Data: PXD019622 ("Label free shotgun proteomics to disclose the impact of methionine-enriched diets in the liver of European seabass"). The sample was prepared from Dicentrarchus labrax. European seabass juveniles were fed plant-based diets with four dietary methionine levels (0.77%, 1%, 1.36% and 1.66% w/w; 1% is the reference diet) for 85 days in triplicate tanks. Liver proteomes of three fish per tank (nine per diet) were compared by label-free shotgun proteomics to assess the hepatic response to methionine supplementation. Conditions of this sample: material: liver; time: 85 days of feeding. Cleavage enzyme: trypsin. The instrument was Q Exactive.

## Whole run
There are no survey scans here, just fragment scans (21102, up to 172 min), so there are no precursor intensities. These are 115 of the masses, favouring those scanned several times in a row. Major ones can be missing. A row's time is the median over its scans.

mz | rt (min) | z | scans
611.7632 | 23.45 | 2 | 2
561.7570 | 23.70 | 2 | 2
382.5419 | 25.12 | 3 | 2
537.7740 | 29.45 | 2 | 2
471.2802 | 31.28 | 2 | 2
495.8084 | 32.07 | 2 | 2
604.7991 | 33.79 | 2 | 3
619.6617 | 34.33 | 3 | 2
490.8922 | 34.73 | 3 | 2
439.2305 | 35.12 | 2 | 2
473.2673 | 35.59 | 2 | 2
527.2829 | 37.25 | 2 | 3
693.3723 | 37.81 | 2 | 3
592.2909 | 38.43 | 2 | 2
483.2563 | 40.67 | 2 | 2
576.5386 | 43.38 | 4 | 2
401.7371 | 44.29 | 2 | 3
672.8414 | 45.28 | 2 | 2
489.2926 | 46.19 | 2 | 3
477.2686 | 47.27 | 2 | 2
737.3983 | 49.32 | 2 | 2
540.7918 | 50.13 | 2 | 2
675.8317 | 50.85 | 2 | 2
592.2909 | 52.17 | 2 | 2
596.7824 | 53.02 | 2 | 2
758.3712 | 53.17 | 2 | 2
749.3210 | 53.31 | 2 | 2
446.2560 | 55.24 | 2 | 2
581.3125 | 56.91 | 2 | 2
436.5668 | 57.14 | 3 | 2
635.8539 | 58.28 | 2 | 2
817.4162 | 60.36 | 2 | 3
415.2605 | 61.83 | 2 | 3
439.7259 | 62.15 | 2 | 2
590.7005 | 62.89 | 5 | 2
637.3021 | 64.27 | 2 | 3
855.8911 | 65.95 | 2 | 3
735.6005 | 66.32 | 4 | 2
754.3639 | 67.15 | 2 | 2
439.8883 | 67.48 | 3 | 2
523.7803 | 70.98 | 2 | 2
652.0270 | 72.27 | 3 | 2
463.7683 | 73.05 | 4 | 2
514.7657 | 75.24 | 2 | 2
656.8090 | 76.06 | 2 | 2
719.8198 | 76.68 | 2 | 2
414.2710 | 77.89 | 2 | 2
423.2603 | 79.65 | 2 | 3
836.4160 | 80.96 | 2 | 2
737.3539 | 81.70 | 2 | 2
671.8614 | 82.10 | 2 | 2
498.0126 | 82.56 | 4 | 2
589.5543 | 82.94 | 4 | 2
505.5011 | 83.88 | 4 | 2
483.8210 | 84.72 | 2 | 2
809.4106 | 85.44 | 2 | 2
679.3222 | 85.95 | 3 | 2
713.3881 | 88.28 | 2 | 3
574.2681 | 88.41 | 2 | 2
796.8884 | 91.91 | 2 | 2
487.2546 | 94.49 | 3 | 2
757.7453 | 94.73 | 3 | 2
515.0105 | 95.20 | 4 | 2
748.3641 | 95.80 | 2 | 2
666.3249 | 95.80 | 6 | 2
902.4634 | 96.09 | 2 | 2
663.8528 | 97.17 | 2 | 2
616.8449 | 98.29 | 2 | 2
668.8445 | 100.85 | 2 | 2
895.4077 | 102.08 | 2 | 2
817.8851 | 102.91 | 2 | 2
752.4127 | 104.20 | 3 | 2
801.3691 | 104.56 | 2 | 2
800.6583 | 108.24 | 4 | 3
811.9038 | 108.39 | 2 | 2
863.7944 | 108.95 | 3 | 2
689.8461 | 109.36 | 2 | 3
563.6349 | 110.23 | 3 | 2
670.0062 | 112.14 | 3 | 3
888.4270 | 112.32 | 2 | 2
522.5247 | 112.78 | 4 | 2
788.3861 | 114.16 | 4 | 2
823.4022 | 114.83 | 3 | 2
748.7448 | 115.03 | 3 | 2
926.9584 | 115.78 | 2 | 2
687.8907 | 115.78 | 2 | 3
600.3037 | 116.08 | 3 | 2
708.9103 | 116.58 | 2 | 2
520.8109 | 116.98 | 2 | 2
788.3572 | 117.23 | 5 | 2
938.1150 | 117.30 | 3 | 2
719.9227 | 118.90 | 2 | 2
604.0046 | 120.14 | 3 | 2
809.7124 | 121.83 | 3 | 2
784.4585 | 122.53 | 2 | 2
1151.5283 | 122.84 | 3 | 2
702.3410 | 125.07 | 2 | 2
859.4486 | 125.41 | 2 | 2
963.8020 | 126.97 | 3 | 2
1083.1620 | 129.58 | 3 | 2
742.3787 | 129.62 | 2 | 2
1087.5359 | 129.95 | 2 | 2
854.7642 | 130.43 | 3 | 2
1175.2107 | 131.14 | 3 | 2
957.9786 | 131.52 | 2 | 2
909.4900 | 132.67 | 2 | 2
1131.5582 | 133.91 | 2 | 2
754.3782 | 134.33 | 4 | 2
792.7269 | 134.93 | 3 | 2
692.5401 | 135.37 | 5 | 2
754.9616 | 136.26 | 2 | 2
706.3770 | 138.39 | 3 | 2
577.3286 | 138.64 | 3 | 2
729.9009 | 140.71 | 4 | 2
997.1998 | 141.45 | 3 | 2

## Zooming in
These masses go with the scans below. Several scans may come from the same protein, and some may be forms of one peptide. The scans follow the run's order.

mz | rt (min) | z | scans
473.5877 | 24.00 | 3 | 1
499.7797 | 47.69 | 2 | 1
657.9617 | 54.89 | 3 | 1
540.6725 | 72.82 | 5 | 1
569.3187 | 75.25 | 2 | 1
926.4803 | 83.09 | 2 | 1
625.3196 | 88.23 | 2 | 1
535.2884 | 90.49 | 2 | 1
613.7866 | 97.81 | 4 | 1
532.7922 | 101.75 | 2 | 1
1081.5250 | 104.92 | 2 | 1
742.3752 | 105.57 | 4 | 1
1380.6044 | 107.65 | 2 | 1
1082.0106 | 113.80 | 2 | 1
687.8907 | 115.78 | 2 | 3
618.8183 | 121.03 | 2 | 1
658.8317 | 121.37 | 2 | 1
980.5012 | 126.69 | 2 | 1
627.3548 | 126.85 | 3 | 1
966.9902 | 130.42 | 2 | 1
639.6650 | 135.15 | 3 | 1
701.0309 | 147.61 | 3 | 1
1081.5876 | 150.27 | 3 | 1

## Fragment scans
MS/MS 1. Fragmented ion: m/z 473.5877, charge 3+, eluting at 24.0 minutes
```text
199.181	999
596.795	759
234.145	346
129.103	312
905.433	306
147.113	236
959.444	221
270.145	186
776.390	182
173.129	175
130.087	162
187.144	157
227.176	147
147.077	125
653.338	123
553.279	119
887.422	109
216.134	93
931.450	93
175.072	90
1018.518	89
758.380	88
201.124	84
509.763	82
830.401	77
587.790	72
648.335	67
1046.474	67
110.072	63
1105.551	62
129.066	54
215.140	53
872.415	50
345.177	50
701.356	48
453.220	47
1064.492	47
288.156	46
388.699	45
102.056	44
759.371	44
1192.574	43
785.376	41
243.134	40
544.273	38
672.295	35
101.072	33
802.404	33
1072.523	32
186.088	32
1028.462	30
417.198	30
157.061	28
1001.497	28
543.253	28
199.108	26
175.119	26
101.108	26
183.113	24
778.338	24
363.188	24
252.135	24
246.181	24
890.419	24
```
Top candidate: IISSIEQREESK
Probability: 0.99
Also possible: none in contention
Source protein: 14-3-3 protein epsilon (ywhae1, A0A8P4GQE6)
Ions assigned:
imm(Q) 101.072
imm(K) 101.108
imm(E) 102.056
y1-H2O 129.103
y1-NH3 130.087
internal SS-CO 147.077
y1 147.113
internal SS-H2O 157.061
internal IS-CO 173.129
internal SS 175.072
internal IS-H2O 183.113
a2 199.181
internal IS 201.124
internal IE-CO 215.140
y2-H2O 216.134
b2 227.176
y2 234.145
internal IE 243.134
internal ISS-H2O 270.145
internal ISS 288.156
y3-H2O 345.177
y3 363.188
y6(2+) 388.699
internal SSIE 417.198
y7(2+) 453.220
y8(2+) 509.763
internal EQRE 543.253
y9-H2O(2+) 544.273
y9(2+) 553.279
y10-H2O(2+) 587.790
y10(2+) 596.795
y5 648.335
y11(2+) 653.338
y6-H2O 758.380
y6-NH3 759.371
y6 776.390
y7-H2O 887.422
y7 905.433
y8-NH3 1001.497
y8 1018.518
y9 1105.551
y10 1192.574

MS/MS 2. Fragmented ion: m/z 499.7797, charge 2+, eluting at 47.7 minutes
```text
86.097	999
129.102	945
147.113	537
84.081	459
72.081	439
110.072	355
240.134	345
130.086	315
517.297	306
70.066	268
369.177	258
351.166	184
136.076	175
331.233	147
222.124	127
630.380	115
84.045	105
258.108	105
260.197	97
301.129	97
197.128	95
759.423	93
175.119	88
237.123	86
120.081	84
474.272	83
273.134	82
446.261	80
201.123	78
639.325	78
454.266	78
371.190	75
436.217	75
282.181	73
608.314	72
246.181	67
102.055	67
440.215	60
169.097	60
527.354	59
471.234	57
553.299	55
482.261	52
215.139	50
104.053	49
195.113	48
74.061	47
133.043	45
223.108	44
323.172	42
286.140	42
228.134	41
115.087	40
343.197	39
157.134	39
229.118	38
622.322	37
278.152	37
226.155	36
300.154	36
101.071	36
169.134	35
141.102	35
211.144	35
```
Top candidate: [Gln->pyro-Glu]-QKEIADAIK
Probability: 0.99
Also possible: none in contention
Source protein: Aldehyde dehydrogenase (aldh3a2b, A0A8C4D9G3)
Ions assigned:
a1 84.045
imm(K-NH3) 84.081
imm(L/I) 86.097
imm(Q) 101.071
imm(E) 102.055
y1-H2O 129.102
y1-NH3 130.086
y1 147.113
b2-H2O 222.124
b2-NH3 223.108
b2 240.134
internal ADA 258.108
y2 260.197
internal IAD 300.154
y3 331.233
b3-H2O 351.166
b3 369.177
internal IADA 371.190
y4 446.261
a4 454.266
b4 482.261
y5 517.297
b5 553.299
y6 630.380
y7 759.423

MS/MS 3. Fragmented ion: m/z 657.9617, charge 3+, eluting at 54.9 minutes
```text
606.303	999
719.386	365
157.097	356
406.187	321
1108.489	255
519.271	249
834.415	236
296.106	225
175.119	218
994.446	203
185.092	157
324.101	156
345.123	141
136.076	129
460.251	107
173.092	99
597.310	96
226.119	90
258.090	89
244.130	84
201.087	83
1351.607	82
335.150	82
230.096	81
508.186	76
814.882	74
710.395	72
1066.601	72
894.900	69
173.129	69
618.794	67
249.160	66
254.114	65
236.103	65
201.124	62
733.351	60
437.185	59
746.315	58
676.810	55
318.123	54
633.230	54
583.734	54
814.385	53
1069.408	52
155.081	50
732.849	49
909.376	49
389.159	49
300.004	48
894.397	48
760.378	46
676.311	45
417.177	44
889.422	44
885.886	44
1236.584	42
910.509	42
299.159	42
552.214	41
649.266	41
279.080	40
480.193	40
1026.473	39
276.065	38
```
Top candidate: SPC[Carbamidomethyl]YIDKNC[Carbamidomethyl]DISIAC[Carbamidomethyl]R
Probability: 0.99
Also possible: none in contention
Source protein: Aldehyde dehydrogenase (aldh3a2b, A0A8C4D9G3)
Ions assigned:
imm(Y) 136.076
a2 157.097
internal IS-CO 173.129
y1 175.119
b2 185.092
internal IS 201.124
internal PC[Carbamidomethyl]-CO 230.096
internal DK 244.130
internal PC[Carbamidomethyl] 258.090
internal C[Carbamidomethyl]D 276.065
internal C[Carbamidomethyl]Y-CO 296.106
y2-NH3 318.123
internal C[Carbamidomethyl]Y 324.101
y2 335.150
b3 345.123
y3-NH3 389.159
y3 406.187
internal C[Carbamidomethyl]YI 437.185
a4 480.193
b4 508.186
y4 519.271
internal C[Carbamidomethyl]YID 552.214
y5 606.303
y10(2+) 618.794
internal PC[Carbamidomethyl]YID 649.266
y11(2+) 676.311
y11(2+) iso1 676.810
y6 719.386
y12(2+) 732.849
y12(2+) iso1 733.351
y13(2+) 814.385
y13(2+) iso1 814.882
y7 834.415
y14-NH3(2+) 885.886
y14(2+) 894.397
y14(2+) iso1 894.900
y8 994.446
y9 1108.489
y10 1236.584
y11 1351.607

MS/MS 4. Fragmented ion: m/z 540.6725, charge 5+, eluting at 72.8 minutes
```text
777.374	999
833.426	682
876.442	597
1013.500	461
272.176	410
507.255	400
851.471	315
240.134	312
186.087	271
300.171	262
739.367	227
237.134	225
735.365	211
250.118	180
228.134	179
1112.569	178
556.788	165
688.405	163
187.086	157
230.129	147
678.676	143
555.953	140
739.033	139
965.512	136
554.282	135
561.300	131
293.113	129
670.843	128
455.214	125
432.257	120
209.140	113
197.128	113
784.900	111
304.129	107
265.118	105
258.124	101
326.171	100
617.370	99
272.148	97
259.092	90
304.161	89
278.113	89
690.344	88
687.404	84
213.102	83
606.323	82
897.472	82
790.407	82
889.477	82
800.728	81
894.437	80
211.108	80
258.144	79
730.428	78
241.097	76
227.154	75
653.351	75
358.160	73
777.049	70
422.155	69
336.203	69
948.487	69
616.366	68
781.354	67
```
Top candidate: IWANYEEKPVEEVVHVSEEKER
Probability: 0.99
Also possible: none in contention
Source protein: Staphylococcal nuclease domain-containing protein (snd1, A0A8P4FZI6)
Ions assigned:
internal AN 186.087
internal PV 197.128
internal VH-CO 209.140
internal WA-CO 230.129
internal VH 237.134
internal EK-H2O 240.134
internal NY-CO 250.118
internal WA 258.124
internal EK 258.144
internal EE 259.092
internal YE-CO 265.118
y4-H2O(2+) 272.148
a2 272.176
internal NY 278.113
internal YE 293.113
b2 300.171
y2 304.161
internal PVE 326.171
internal VVH 336.203
internal VEE 358.160
internal YEE 422.155
y3 432.257
internal PVEE 455.214
y8(2+) 507.255
internal PVEEV 554.282
y14(3+) 555.953
y9(2+) 556.788
y4 561.300
y10(2+) 606.323
internal PVEEVV 653.351
y11(2+) 670.843
y5 690.344
y12(2+) 735.365
y18(3+) 739.033
y18(3+) iso1 739.367
y19(3+) 777.049
y6 777.374
y13(2+) 784.900
y20(3+) 800.728
y14(2+) 833.426
y7 876.442
y15(2+) 897.472
y8 1013.500
y9 1112.569

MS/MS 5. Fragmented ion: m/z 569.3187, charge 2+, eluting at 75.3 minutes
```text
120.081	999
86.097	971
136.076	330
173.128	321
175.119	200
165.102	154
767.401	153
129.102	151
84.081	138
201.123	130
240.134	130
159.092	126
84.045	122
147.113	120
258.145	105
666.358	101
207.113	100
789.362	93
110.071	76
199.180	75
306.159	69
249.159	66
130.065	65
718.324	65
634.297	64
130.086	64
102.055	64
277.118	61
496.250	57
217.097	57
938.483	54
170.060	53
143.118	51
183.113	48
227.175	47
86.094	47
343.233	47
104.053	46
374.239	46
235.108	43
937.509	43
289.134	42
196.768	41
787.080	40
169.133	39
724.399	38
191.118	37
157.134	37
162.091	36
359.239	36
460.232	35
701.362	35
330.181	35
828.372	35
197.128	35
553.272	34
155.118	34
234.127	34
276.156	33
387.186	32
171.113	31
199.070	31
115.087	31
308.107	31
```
Top candidate: LSGLTGLTGYR
Probability: 0.99
Also possible: none in contention
Source protein: Fibronectin (fn1a, A0A8C4H1X0)
Ions assigned:
imm(L/I) 86.097
imm(Y) 136.076
a2 173.128
y1 175.119
b2-H2O 183.113
b2 201.123
b3-H2O 240.134
b3 258.145
y4 496.250
y6 666.358
y7 767.401
y9 937.509

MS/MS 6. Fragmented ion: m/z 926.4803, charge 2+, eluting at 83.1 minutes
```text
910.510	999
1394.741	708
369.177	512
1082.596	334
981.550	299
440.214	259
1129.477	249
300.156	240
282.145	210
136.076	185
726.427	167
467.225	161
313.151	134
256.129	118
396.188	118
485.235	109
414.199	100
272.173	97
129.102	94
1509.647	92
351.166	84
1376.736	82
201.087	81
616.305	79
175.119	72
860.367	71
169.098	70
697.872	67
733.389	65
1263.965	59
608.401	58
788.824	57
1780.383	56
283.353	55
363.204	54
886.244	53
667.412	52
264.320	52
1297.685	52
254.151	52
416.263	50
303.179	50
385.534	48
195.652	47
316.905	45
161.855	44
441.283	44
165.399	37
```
Top candidate: [Acetyl]-ASVSAPSQTAPSPAAALQR
Probability: 0.99
Also possible: none in contention
Source protein: Staphylococcal nuclease domain-containing protein (snd1, A0A8P4FZI6)
Ions assigned:
internal AP 169.098
y1 175.119
b2 201.087
internal SAP 256.129
b3-H2O 282.145
b3 300.156
y2 303.179
internal PSQ 313.151
b4-H2O 369.177
internal PSQT 414.199
y3 416.263
b5-H2O 440.214
internal PSQTA 485.235
y14(2+) 697.872
y7 726.427
y15(2+) 733.389
y9 910.510
y10 981.550
y11 1082.596
y13 1297.685
y14-H2O 1376.736
y14 1394.741

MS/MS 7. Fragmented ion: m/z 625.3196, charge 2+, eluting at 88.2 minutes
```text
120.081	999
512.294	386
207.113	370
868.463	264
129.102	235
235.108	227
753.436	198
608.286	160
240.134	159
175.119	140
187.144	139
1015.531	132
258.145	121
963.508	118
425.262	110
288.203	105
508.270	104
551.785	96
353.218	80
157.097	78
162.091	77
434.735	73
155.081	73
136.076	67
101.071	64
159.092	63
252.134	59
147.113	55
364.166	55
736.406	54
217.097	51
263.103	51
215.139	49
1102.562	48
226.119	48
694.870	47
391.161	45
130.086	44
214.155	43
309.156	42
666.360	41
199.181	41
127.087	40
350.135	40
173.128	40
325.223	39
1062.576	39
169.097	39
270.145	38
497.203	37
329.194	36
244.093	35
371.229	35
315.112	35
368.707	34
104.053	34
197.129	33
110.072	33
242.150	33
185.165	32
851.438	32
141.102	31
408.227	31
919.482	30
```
Top candidate: FSFDQLSHLR
Probability: 0.99
Also possible: none in contention
Source protein: Aldehyde dehydrogenase (aldh3a2b, A0A8C4D9G3)
Ions assigned:
imm(Q) 101.071
imm(H) 110.072
imm(F) 120.081
y1 175.119
a2 207.113
internal QL-CO 214.155
b2-H2O 217.097
b2 235.108
internal QL 242.150
internal DQ 244.093
internal FD 263.103
y2 288.203
internal SFD 350.135
b3-H2O 364.166
y6-NH3(2+) 368.707
internal FDQ 391.161
y3 425.262
y7(2+) 434.735
b4 497.203
y8(2+) 508.270
y4 512.294
y9(2+) 551.785
y6-NH3 736.406
y6 753.436
y7-NH3 851.438
y7 868.463
y8 1015.531
y9 1102.562

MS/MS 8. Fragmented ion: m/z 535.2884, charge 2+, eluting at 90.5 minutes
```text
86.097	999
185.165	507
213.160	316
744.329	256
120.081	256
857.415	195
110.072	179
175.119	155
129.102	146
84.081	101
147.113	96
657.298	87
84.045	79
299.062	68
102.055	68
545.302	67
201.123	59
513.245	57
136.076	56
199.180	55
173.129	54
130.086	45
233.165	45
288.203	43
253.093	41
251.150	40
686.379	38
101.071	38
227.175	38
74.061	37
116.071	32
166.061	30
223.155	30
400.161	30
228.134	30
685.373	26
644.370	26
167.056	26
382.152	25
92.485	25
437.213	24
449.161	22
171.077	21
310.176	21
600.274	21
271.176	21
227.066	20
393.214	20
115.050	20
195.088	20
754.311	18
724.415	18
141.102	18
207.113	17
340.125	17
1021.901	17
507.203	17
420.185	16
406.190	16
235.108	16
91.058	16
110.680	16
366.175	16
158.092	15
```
Top candidate: VLLSGYFDR
Probability: 0.99
Also possible: none in contention
Source protein: Cell cycle associated protein 1a (A0A8C4HJ81)
Ions assigned:
imm(L/I) 86.097
imm(F) 120.081
imm(Y) 136.076
y1-NH3 158.092
internal LS-CO 173.129
y1 175.119
a2 185.165
internal LL-CO 199.180
internal LS 201.123
b2 213.160
internal LL 227.175
y3-NH3 420.185
y3 437.213
y4 600.274
y5 657.298
y6 744.329
y7 857.415

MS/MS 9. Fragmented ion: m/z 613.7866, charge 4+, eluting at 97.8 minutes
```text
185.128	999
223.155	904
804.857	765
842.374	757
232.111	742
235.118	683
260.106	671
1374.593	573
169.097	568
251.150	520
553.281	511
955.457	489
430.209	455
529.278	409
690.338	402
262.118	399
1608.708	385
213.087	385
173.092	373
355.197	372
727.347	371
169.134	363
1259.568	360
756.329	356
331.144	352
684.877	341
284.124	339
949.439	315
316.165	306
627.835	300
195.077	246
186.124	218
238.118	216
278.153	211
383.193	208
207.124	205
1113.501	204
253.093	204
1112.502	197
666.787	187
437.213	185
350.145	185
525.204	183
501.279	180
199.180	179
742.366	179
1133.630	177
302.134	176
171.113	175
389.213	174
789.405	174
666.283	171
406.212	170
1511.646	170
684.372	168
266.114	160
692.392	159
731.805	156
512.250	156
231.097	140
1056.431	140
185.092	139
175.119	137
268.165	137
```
Top candidate: AIETAVC[Carbamidomethyl]VPHDFYC[Carbamidomethyl]VHFQMK
Probability: 0.99
Also possible: none in contention
Source protein: Serpin peptidase inhibitor, clade G (C1 inhibitor), member 1 (serping1, A0A8C4IUI1)
Ions assigned:
b2 185.128
y2 278.153
internal ETA-H2O 284.124
internal ETA 302.134
internal AVC[Carbamidomethyl] 331.144
internal PHD 350.145
y3 406.212
internal AVC[Carbamidomethyl]V 430.209
y4 553.281
y5 690.338
b7-H2O 727.347
y11(2+) 756.329
y6 789.405
y12(2+) 804.857
y7 949.439
y8 1112.502
y8 iso1 1113.501
y9 1259.568
y10 1374.593
y11 1511.646
y12 1608.708

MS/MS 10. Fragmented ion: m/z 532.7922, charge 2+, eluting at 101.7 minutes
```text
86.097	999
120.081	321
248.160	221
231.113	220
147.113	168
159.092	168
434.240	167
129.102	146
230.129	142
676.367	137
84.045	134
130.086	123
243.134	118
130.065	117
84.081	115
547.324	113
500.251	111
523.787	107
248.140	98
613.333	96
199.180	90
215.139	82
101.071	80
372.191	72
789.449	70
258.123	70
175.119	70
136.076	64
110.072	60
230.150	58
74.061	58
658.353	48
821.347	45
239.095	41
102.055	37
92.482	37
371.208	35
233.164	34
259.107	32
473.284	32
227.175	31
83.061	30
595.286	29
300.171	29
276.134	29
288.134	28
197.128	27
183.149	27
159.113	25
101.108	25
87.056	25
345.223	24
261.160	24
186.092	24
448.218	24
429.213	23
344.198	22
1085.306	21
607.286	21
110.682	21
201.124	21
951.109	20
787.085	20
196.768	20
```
Top candidate: QFLEIWTK
Probability: 0.99
Also possible: none in contention
Source protein: acylaminoacyl-peptidase (A0A8C4H3D3)
Ions assigned:
imm(T) 74.061
imm(E-H2O) 84.045
imm(K-NH3) 84.081
imm(L/I) 86.097
a1 101.071
imm(K) 101.108
imm(E) 102.055
imm(F) 120.081
y1-H2O 129.102
y1-NH3 130.086
y1 147.113
imm(W) 159.092
internal LE-CO 215.139
y2-H2O 230.150
internal FL-CO 233.164
internal LE 243.134
a2 248.140
y2 248.160
b2-H2O 258.123
b2-NH3 259.107
internal FL 261.160
b2 276.134
internal WT 288.134
internal IW 300.171
b3-H2O 371.208
b3-NH3 372.191
internal EIW 429.213
y3 434.240
b4-H2O 500.251
parent-H2O(2+) 523.787
y4 547.324
b5-H2O 613.333
y5-H2O 658.353
y5 676.367
y6 789.449

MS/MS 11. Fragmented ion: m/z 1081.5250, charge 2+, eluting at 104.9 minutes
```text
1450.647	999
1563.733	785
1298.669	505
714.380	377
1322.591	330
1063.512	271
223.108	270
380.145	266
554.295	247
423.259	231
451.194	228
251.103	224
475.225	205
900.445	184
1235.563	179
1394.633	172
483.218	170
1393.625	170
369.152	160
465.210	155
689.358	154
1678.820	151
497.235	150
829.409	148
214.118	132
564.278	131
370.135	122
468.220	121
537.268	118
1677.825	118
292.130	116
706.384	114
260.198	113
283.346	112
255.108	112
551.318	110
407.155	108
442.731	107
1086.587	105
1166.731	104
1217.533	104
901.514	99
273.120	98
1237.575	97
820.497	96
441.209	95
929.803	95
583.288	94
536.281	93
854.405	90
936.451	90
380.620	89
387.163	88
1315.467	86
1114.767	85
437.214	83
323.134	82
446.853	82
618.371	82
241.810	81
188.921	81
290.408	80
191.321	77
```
Top candidate: VNGNTILGASGDYADYQYLK
Probability: 0.99
Also possible: none in contention
Source protein: Proteasome subunit beta (A0A8C4ISF7)
Ions assigned:
b2 214.118
internal GNT-H2O 255.108
y2 260.198
internal GNT 273.120
internal YQ 292.130
internal NGNT 387.163
internal DYQ 407.155
y3 423.259
b5-H2O 468.220
y4 551.318
y5 714.380
y6 829.409
y7 900.445
y8 1063.512
y10 1235.563
y11 1322.591
y12 1393.625
y12 iso1 1394.633
y13 1450.647
y14 1563.733

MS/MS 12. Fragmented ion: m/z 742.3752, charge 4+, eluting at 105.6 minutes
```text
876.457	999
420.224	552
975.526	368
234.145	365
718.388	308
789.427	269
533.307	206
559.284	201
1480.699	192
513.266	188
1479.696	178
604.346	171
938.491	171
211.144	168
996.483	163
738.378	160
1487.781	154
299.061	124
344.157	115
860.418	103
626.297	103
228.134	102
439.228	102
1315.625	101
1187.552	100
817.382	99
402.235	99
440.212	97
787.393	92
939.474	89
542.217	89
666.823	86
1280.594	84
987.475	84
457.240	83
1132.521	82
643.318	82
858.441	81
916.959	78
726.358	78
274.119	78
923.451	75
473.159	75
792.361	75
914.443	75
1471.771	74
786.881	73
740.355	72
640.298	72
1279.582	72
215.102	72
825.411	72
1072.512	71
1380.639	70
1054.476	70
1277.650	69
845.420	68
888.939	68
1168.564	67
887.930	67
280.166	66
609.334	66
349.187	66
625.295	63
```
Top candidate: VTEGSTIHLPC[Carbamidomethyl]HFPLSSQVSANALWSK
Probability: 0.99
Also possible: none in contention
Source protein: Serpin peptidase inhibitor, clade G (C1 inhibitor), member 1 (serping1, A0A8C4IUI1)
Ions assigned:
internal LP 211.144
internal QV 228.134
y2 234.145
internal WS 274.119
internal SANA 344.157
y3 420.224
internal STIH 439.228
internal PLSSQ 513.266
y4 533.307
internal PC[Carbamidomethyl]HF 542.217
y5 604.346
b12(2+) 666.823
y6 718.388
b13(2+) 740.355
y7 789.427
b8 825.411
b15(2+) 845.420
y8-H2O 858.441
y8 876.457
b16(2+) 888.939
b17-H2O(2+) 923.451
b9 938.491
y9 975.526
b18-H2O(2+) 987.475
b18(2+) 996.483
y12 1277.650
b13 1479.696
b13 iso1 1480.699
y14 1487.781

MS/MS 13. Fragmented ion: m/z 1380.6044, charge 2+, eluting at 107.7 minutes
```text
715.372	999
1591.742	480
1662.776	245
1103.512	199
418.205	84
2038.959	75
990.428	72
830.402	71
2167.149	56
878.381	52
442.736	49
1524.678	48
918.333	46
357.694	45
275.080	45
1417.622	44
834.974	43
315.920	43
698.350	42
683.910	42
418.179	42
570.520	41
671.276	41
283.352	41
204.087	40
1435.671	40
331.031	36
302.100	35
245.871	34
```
Top candidate: YTNC[Carbamidomethyl]GQTC[Carbamidomethyl]IAPDYILC[Carbamidomethyl]DPSIQDR
Probability: 0.90
Also possible: none in contention
Source protein: Aldehyde dehydrogenase (aldh3a2b, A0A8C4D9G3)
Ions assigned:
internal NC[Carbamidomethyl] 275.080
y3 418.205
y6-NH3 698.350
y6 715.372
y7 830.402
y8 990.428
y9 1103.512
y13 1591.742
y14 1662.776

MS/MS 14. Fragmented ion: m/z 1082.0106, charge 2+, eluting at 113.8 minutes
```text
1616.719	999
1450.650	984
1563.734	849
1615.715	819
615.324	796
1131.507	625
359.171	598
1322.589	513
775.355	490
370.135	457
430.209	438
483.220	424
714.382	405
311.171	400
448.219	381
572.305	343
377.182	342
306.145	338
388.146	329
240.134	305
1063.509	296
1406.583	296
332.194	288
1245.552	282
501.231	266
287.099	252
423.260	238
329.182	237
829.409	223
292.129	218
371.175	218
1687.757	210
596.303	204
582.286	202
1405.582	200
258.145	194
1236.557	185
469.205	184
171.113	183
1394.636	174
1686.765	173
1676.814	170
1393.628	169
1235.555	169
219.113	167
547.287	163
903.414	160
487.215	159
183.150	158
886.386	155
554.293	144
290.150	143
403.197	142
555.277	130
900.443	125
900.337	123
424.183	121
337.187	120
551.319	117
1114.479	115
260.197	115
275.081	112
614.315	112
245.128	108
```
Compared with scan 11, this peptide measures about 0.97 Da heavier. The peaks in common include scan 11's y6, y7, y8, y10, y11, y12, y13 and y14.
Top candidate: VN[Deamidated]GNTILGASGDYADYQYLK
Probability: 0.90
Also possible: VNGN[Deamidated]TILGASGDYADYQYLK, 0.05
Too few site-determining ions to place the modification firmly.
Source protein: Proteasome subunit beta (A0A8C4ISF7)
Ions assigned, assuming the first:
y2 260.197
internal N[Deamidated]GN 287.099
internal NTI-H2O 311.171
internal NTI 329.182
internal N[Deamidated]GNT 388.146
y3 423.260
b5-H2O 469.205
b5 487.215
y4 551.319
b6-H2O 582.286
y5 714.382
y6 829.409
y7 900.443
y8 1063.509
y10 1235.555
y10 iso1 1236.557
y11 1322.589
y12 1393.628
y12 iso1 1394.636
y13 1450.650
y14 1563.734
y15 1676.814

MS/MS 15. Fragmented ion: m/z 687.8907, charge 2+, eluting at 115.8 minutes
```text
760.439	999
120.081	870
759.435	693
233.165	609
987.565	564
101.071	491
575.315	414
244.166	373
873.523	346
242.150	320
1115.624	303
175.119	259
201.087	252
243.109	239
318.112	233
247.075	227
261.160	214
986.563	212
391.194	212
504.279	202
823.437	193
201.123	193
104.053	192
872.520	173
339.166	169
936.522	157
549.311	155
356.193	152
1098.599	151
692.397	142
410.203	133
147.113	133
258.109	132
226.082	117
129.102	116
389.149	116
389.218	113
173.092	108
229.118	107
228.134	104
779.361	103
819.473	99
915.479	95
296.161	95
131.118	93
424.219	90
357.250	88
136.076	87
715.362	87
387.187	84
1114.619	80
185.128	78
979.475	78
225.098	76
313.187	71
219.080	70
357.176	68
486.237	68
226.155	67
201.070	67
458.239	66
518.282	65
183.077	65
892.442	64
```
Top candidate: FLQNLALALSER
Probability: 0.99
Also possible: none in contention
Source protein: Globin domain-containing protein (LOC127357144, A0A8P4KR17)
Ions assigned:
imm(Q) 101.071
imm(F) 120.081
y1 175.119
a2 233.165
b2 261.160
internal LQN 356.193
b3 389.218
y3 391.194
b4-NH3 486.237
y4 504.279
y5 575.315
y7 759.435
y8 872.520
y9 986.563
y10 1114.619

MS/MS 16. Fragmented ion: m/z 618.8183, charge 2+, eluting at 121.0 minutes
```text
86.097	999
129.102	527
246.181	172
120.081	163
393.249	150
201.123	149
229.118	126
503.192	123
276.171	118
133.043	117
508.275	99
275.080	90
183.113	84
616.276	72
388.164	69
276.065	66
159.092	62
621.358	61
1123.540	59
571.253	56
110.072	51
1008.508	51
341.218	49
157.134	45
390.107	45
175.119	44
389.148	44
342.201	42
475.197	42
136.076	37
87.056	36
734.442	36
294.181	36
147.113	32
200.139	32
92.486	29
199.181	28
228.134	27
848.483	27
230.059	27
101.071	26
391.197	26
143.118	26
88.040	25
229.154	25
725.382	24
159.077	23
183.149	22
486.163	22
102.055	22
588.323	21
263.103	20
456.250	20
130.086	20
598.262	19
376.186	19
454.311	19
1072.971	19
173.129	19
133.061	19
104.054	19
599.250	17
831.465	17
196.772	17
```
Top candidate: IDC[Carbamidomethyl]NLLDFKV
Probability: 0.99
Also possible: none in contention
Source protein: V-type proton ATPase subunit C (A0A8C4FGV5)
Ions assigned:
imm(L/I) 86.097
imm(N) 87.056
imm(D) 88.040
imm(F) 120.081
imm(C(cam)) 133.043
internal NL-CO 200.139
a2 201.123
internal NL 228.134
b2 229.118
y2-NH3 229.154
y2 246.181
internal DF 263.103
internal C[Carbamidomethyl]N 275.080
internal DC[Carbamidomethyl] 276.065
internal FK 276.171
internal NLL 341.218
internal LLD 342.201
internal LDF 376.186
internal C[Carbamidomethyl]NL 388.164
b3 389.148
internal DC[Carbamidomethyl]N 390.107
internal DFK 391.197
y3 393.249
a4 475.197
b4-NH3 486.163
b4 503.192
y4 508.275
b5-H2O 598.262
b5-NH3 599.250
b5 616.276
y5 621.358
y6 734.442
y7-NH3 831.465
y7 848.483
y8 1008.508
y9 1123.540

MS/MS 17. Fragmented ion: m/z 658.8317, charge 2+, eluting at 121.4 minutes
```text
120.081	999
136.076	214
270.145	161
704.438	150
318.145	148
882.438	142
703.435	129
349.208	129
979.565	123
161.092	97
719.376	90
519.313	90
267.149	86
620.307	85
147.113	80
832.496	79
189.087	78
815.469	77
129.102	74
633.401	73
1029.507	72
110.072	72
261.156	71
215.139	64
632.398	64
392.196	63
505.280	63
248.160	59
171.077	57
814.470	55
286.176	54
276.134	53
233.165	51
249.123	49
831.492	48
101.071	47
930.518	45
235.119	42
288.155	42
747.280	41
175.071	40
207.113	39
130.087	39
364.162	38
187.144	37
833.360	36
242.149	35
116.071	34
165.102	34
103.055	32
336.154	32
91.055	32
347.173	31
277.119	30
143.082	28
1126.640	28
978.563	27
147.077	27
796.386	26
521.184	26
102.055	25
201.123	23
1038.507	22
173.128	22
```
Top candidate: SSLFYVDLMGGK
Probability: 0.99
Also possible: none in contention
Source protein: acylaminoacyl-peptidase (A0A8C4H3D3)
Ions assigned:
imm(F) 120.081
y1-H2O 129.102
y1-NH3 130.087
imm(Y) 136.076
a2 147.077
y1 147.113
internal SL-CO 173.128
b2 175.071
internal SL 201.123
y3 261.156
b3-H2O 270.145
b3 288.155
y4 392.196
y5 505.280
y6 620.307
y7 719.376
y8 882.438
y9 1029.507
Probable co-eluting peptide: TSFFQALGITTK, charge 2, m/z 657.36; its peaks: b2 189.087, y2 248.160, b3 336.154, y3 349.208, y5 519.313, y6 632.398, y7 703.435, y8 831.492, y9 978.563

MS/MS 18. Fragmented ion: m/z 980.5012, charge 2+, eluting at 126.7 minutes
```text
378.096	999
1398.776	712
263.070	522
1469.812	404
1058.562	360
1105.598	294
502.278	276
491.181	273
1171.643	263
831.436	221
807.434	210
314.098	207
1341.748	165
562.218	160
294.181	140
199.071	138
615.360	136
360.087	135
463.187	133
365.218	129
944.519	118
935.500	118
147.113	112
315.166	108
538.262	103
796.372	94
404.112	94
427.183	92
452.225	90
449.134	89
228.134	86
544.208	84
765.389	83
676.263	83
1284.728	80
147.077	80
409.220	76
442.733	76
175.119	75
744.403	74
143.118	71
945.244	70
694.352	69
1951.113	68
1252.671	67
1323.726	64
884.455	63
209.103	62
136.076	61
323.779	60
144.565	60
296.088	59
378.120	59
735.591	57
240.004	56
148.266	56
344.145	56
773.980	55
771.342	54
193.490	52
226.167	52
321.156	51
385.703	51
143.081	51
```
Top candidate: M[Oxidation]DDLAGGLINLSELHAFK
Probability: 0.90
Also possible: none in contention
Source protein: a variant or close relative of Globin domain-containing protein (LOC127357144, A0A8P4KR17)
Ions assigned:
y1 147.113
b2-CH4SO 199.071
internal HA 209.103
internal IN 228.134
b2 263.070
y2 294.181
b3-CH4SO 314.098
internal NLS 315.166
internal DDL 344.145
b3-H2O 360.087
y3 365.218
b3 378.096
b4-CH4SO 427.183
a4 463.187
b4 491.181
y4 502.278
b5-H2O 544.208
b5 562.218
y5 615.360
b7 676.263
y6 744.403
y7 831.436
y8 944.519
y9 1058.562
y10 1171.643
y11 1284.728
y12 1341.748
y13 1398.776
y14 1469.812

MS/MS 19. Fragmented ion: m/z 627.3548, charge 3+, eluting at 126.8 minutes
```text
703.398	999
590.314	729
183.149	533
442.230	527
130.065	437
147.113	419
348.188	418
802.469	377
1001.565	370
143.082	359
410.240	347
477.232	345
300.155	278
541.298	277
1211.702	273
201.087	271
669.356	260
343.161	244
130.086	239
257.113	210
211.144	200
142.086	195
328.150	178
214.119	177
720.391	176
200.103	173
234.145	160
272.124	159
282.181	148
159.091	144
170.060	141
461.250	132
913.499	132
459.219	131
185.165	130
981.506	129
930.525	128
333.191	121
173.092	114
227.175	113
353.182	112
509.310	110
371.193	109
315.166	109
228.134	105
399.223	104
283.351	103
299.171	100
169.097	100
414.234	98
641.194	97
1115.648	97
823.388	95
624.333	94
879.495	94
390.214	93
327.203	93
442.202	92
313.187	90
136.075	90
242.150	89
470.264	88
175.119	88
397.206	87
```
Top candidate: AAAEVVQPLAQVLLENSK
Probability: 0.99
Also possible: none in contention
Source protein: Cysteine--tRNA ligase, cytoplasmic (cars1, A0A8C4EUS7)
Ions assigned:
y1-NH3 130.086
b2 143.082
y1 147.113
internal AE-CO 173.092
internal PL-CO 183.149
internal AQ 200.103
internal AE 201.087
internal PL 211.144
b3 214.119
internal LL 227.175
internal VQ 228.134
y2 234.145
internal AAE 272.124
internal PLA 282.181
internal AQV 299.171
internal AEV 300.155
internal LAQ 313.187
a4 315.166
internal VVQ 327.203
b4 343.161
y3 348.188
internal AAEV 371.193
internal AEVV 399.223
internal QPLA 410.240
a5 414.234
b5 442.230
y4-H2O 459.219
internal LLEN 470.264
y4 477.232
internal PLAQV 509.310
b6 541.298
y5 590.314
b7 669.356
y6 703.398
y7 802.469
b9 879.495
y8-NH3 913.499
y8 930.525
y9 1001.565
y11 1211.702

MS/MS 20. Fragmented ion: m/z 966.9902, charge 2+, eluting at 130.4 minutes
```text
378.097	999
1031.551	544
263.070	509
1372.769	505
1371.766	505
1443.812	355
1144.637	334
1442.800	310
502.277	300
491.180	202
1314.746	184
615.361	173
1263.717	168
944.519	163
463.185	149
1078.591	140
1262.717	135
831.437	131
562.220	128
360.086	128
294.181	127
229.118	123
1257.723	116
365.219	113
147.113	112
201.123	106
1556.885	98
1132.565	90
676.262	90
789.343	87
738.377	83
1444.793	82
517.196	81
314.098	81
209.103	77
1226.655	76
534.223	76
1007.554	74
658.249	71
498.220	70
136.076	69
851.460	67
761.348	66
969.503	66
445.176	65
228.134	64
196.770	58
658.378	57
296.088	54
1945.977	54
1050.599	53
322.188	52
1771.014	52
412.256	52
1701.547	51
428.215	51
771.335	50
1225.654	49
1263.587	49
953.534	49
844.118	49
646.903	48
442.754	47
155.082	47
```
Top candidate: M[Oxidation]DDLAGGLISLSELHAFK
Probability: 0.99
Also possible: none in contention
Source protein: Globin domain-containing protein (LOC127357144, A0A8P4KR17)
Ions assigned:
y1 147.113
internal IS 201.123
internal HA 209.103
internal GGL 228.134
internal DL 229.118
b2 263.070
y2 294.181
b3-CH4SO 314.098
internal LHA 322.188
b3-H2O 360.086
y3 365.219
b3 378.097
a4 463.185
b4 491.180
b5-CH4SO 498.220
y4 502.277
a5 534.223
b5 562.220
y5 615.361
b7-H2O 658.249
b7 676.262
a8 761.348
b8-H2O 771.335
b8 789.343
y7 831.437
y8 944.519
y9 1031.551
y10 1144.637
y11 1257.723
y12 1314.746
y13 1371.766
y13 iso1 1372.769
y14 1442.800
y14 iso1 1443.812

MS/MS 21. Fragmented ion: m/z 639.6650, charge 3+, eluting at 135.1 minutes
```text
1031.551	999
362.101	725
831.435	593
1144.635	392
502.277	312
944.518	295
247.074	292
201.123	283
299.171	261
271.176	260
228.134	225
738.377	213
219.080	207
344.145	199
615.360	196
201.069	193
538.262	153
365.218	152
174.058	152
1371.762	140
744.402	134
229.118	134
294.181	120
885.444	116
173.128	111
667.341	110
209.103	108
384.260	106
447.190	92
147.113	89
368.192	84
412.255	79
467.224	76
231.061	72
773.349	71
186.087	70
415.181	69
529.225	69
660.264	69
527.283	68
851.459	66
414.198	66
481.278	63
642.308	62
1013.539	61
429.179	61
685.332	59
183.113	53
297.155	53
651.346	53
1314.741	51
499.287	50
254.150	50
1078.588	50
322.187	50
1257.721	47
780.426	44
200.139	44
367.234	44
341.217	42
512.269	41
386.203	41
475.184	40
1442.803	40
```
Compared with scan 20, the neutral mass is about 15.99 Da lighter. Recurring here: that scan's y7, y8, y9, y10, y11, y12, y13 and y14. Shifted by that mass: that scan's b2 to 247.074, b3 to 362.101, b4 to 475.184, b7 to 660.264, b8 to 773.349.
Top candidate: MDDLAGGLISLSELHAFK
Probability: 0.99
Also possible: none in contention
Source protein: Globin domain-containing protein (LOC127357144, A0A8P4KR17)
Ions assigned:
y1 147.113
internal IS-CO 173.128
y3(2+) 183.113
internal AGG 186.087
internal IS 201.123
internal HA 209.103
a2 219.080
internal GGL 228.134
internal DL 229.118
internal DD 231.061
b2 247.074
y2 294.181
internal LAGG 299.171
internal LHA 322.187
internal GGLI 341.217
internal DDL 344.145
b3 362.101
y3 365.218
internal DDLA 415.181
a4 447.190
internal SELH 467.224
b4 475.184
y4 502.277
y5 615.360
b7 660.264
y6 744.402
b8 773.349
y7 831.435
y8 944.518
y9-H2O 1013.539
y9 1031.551
y10 1144.635
y11 1257.721
y12 1314.741
y13 1371.762
y14 1442.803

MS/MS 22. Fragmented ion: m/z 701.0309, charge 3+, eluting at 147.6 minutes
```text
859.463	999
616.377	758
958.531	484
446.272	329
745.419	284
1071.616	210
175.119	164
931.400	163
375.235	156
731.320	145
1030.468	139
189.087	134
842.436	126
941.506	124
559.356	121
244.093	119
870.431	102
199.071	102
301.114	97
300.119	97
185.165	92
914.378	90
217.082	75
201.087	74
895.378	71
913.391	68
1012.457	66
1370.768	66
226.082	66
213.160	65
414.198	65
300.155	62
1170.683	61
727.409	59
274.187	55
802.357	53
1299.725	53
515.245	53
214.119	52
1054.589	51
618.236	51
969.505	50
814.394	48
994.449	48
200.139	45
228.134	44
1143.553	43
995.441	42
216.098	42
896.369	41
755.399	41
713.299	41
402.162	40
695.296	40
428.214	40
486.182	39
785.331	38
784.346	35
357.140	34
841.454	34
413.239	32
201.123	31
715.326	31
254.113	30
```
Top candidate: DTTGENIAEVLVNEGLATVR
Probability: 0.99
Also possible: none in contention
Source protein: Staphylococcal nuclease domain-containing protein (snd1, A0A8P4FZI6)
Ions assigned:
y1 175.119
internal VL-CO 185.165
a2 189.087
b2-H2O 199.071
internal NI-CO 200.139
internal AE 201.087
internal TV 201.123
internal VL 213.160
internal VN 214.119
internal EN-CO 216.098
b2 217.082
internal EN-H2O 226.082
internal NI 228.134
internal EN 244.093
y2 274.187
b3-H2O 300.119
internal AEV 300.155
internal GEN 301.114
b4-H2O 357.140
y3 375.235
internal TGEN 402.162
internal IAEV 413.239
internal GENI 414.198
internal ENIA 428.214
y4 446.272
b5-H2O 486.182
y5 559.356
y6 616.377
b6 618.236
y7-H2O 727.409
b7 731.320
y7 745.419
b8-H2O 784.346
b8-NH3 785.331
b8 802.357
y8-H2O 841.454
y8-NH3 842.436
y8 859.463
b9-H2O 913.391
b9-NH3 914.378
b9 931.400
y9-NH3 941.506
y9 958.531
b10-H2O 1012.457
b10 1030.468
y10-NH3 1054.589
y10 1071.616
b11 1143.553
y11 1170.683
y12 1299.725
y13 1370.768

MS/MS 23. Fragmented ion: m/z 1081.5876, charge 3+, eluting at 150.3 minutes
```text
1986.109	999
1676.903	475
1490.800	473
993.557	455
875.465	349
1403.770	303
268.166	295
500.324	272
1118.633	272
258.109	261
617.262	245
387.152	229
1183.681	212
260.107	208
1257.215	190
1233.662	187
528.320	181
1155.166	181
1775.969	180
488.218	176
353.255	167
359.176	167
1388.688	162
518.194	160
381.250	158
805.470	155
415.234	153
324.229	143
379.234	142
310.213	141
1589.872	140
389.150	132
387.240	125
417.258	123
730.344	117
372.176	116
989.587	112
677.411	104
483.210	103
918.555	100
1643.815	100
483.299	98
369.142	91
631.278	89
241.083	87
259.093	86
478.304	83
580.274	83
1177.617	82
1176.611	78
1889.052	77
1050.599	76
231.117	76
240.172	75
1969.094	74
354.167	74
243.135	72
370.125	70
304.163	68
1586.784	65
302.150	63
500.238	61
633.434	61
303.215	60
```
Top candidate: VMQEEIFGPLLPIVSVSGLDEAIQFINKR
Probability: 0.99
Also possible: none in contention
Source protein: Aldehyde dehydrogenase (aldh3a2b, A0A8C4D9G3)
Ions assigned:
b2 231.117
internal EE-H2O 241.083
internal EI 243.135
internal QE 258.109
internal EE 259.093
internal MQ 260.107
internal GPL 268.166
internal FGP 302.150
y2 303.215
internal PIV 310.213
internal PLL 324.229
internal EEI-H2O 354.167
b3 359.176
internal QEE-H2O 369.142
internal EEI 372.176
internal GPLL 381.250
internal QEE 387.152
internal MQE 389.150
internal IFGP 415.234
y3 417.258
b4 488.218
internal QEEI 500.238
internal MQEE 518.194
b5 617.262
internal PLLPIV 633.434
y5 677.411
b6 730.344
y6 805.470
y7 918.555
y8 989.587
y18(2+) 993.557
y9 1118.633
y21(2+) 1155.166
y22(2+) 1183.681
y10 1233.662
y23(2+) 1257.215
y12 1403.770
y13 1490.800
y14 1589.872
y15 1676.903
y16 1775.969
y17 1889.052
y18-NH3 1969.094
y18 1986.109

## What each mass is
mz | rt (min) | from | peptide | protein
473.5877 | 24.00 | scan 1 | IISSIEQREESK | ywhae1
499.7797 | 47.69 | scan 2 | [Gln->pyro-Glu]-QKEIADAIK | aldh3a2b
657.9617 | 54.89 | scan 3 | SPC[Carbamidomethyl]YIDKNC[Carbamidomethyl]DISIAC[Carbamidomethyl]R | aldh3a2b
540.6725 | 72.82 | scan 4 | IWANYEEKPVEEVVHVSEEKER | snd1
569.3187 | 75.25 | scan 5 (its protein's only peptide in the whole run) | LSGLTGLTGYR | fn1a (rests on one peptide)
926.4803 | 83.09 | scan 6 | [Acetyl]-ASVSAPSQTAPSPAAALQR | snd1
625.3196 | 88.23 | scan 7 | FSFDQLSHLR | aldh3a2b
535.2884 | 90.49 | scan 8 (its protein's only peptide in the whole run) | VLLSGYFDR | Cell cycle associated protein 1a (A0A8C4HJ81) (rests on one peptide)
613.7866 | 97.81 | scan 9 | AIETAVC[Carbamidomethyl]VPHDFYC[Carbamidomethyl]VHFQMK | serping1
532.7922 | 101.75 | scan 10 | QFLEIWTK | acylaminoacyl-peptidase (A0A8C4H3D3)
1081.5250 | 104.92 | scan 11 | VNGNTILGASGDYADYQYLK | Proteasome subunit beta (A0A8C4ISF7)
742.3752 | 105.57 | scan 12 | VTEGSTIHLPC[Carbamidomethyl]HFPLSSQVSANALWSK | serping1
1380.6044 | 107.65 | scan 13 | YTNC[Carbamidomethyl]GQTC[Carbamidomethyl]IAPDYILC[Carbamidomethyl]DPSIQDR | aldh3a2b
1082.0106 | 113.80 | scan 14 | VN[Deamidated]GNTILGASGDYADYQYLK (site uncertain) | Proteasome subunit beta (A0A8C4ISF7)
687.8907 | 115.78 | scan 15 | FLQNLALALSER | Globin domain-containing protein (A0A8P4KR17)
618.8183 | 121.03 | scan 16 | IDC[Carbamidomethyl]NLLDFKV | V-type proton ATPase subunit C (A0A8C4FGV5)
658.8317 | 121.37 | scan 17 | SSLFYVDLMGGK | acylaminoacyl-peptidase (A0A8C4H3D3)
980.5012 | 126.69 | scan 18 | M[Oxidation]DDLAGGLINLSELHAFK | a variant or close relative of Globin domain-containing protein (A0A8P4KR17)
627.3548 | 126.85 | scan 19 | AAAEVVQPLAQVLLENSK | cars1
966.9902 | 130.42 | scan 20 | M[Oxidation]DDLAGGLISLSELHAFK | Globin domain-containing protein (A0A8P4KR17)
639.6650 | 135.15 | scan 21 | MDDLAGGLISLSELHAFK | Globin domain-containing protein (A0A8P4KR17)
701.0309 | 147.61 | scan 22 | DTTGENIAEVLVNEGLATVR | snd1
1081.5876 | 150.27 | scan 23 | VMQEEIFGPLLPIVSVSGLDEAIQFINKR | aldh3a2b

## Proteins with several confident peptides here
- Scans 2, 3, 7, 13 and 23: 5 peptides of Aldehyde dehydrogenase (aldh3a2b, A0A8C4D9G3). These scans cover residues 41-49, 215-230, 237-259, 330-358 and 417-426 of its 508 residues.
- Scans 4, 6 and 22: 3 peptides of Staphylococcal nuclease domain-containing protein (snd1, A0A8P4FZI6). These scans cover residues 2-20, 116-135 and 658-679 of its 911 residues.
- Scans 9 and 12: 2 peptides of Serpin peptidase inhibitor, clade G (C1 inhibitor), member 1 (serping1, A0A8C4IUI1). These scans cover residues 115-141 and 288-307 of its 598 residues.
- Scans 10 and 17: 2 peptides of acylaminoacyl-peptidase (A0A8C4H3D3). These scans cover residues 129-136 and 289-300 of its 735 residues.
- Scans 15, 18, 20 and 21: 3 peptides of Globin domain-containing protein (LOC127357144, A0A8P4KR17) or of its close relatives.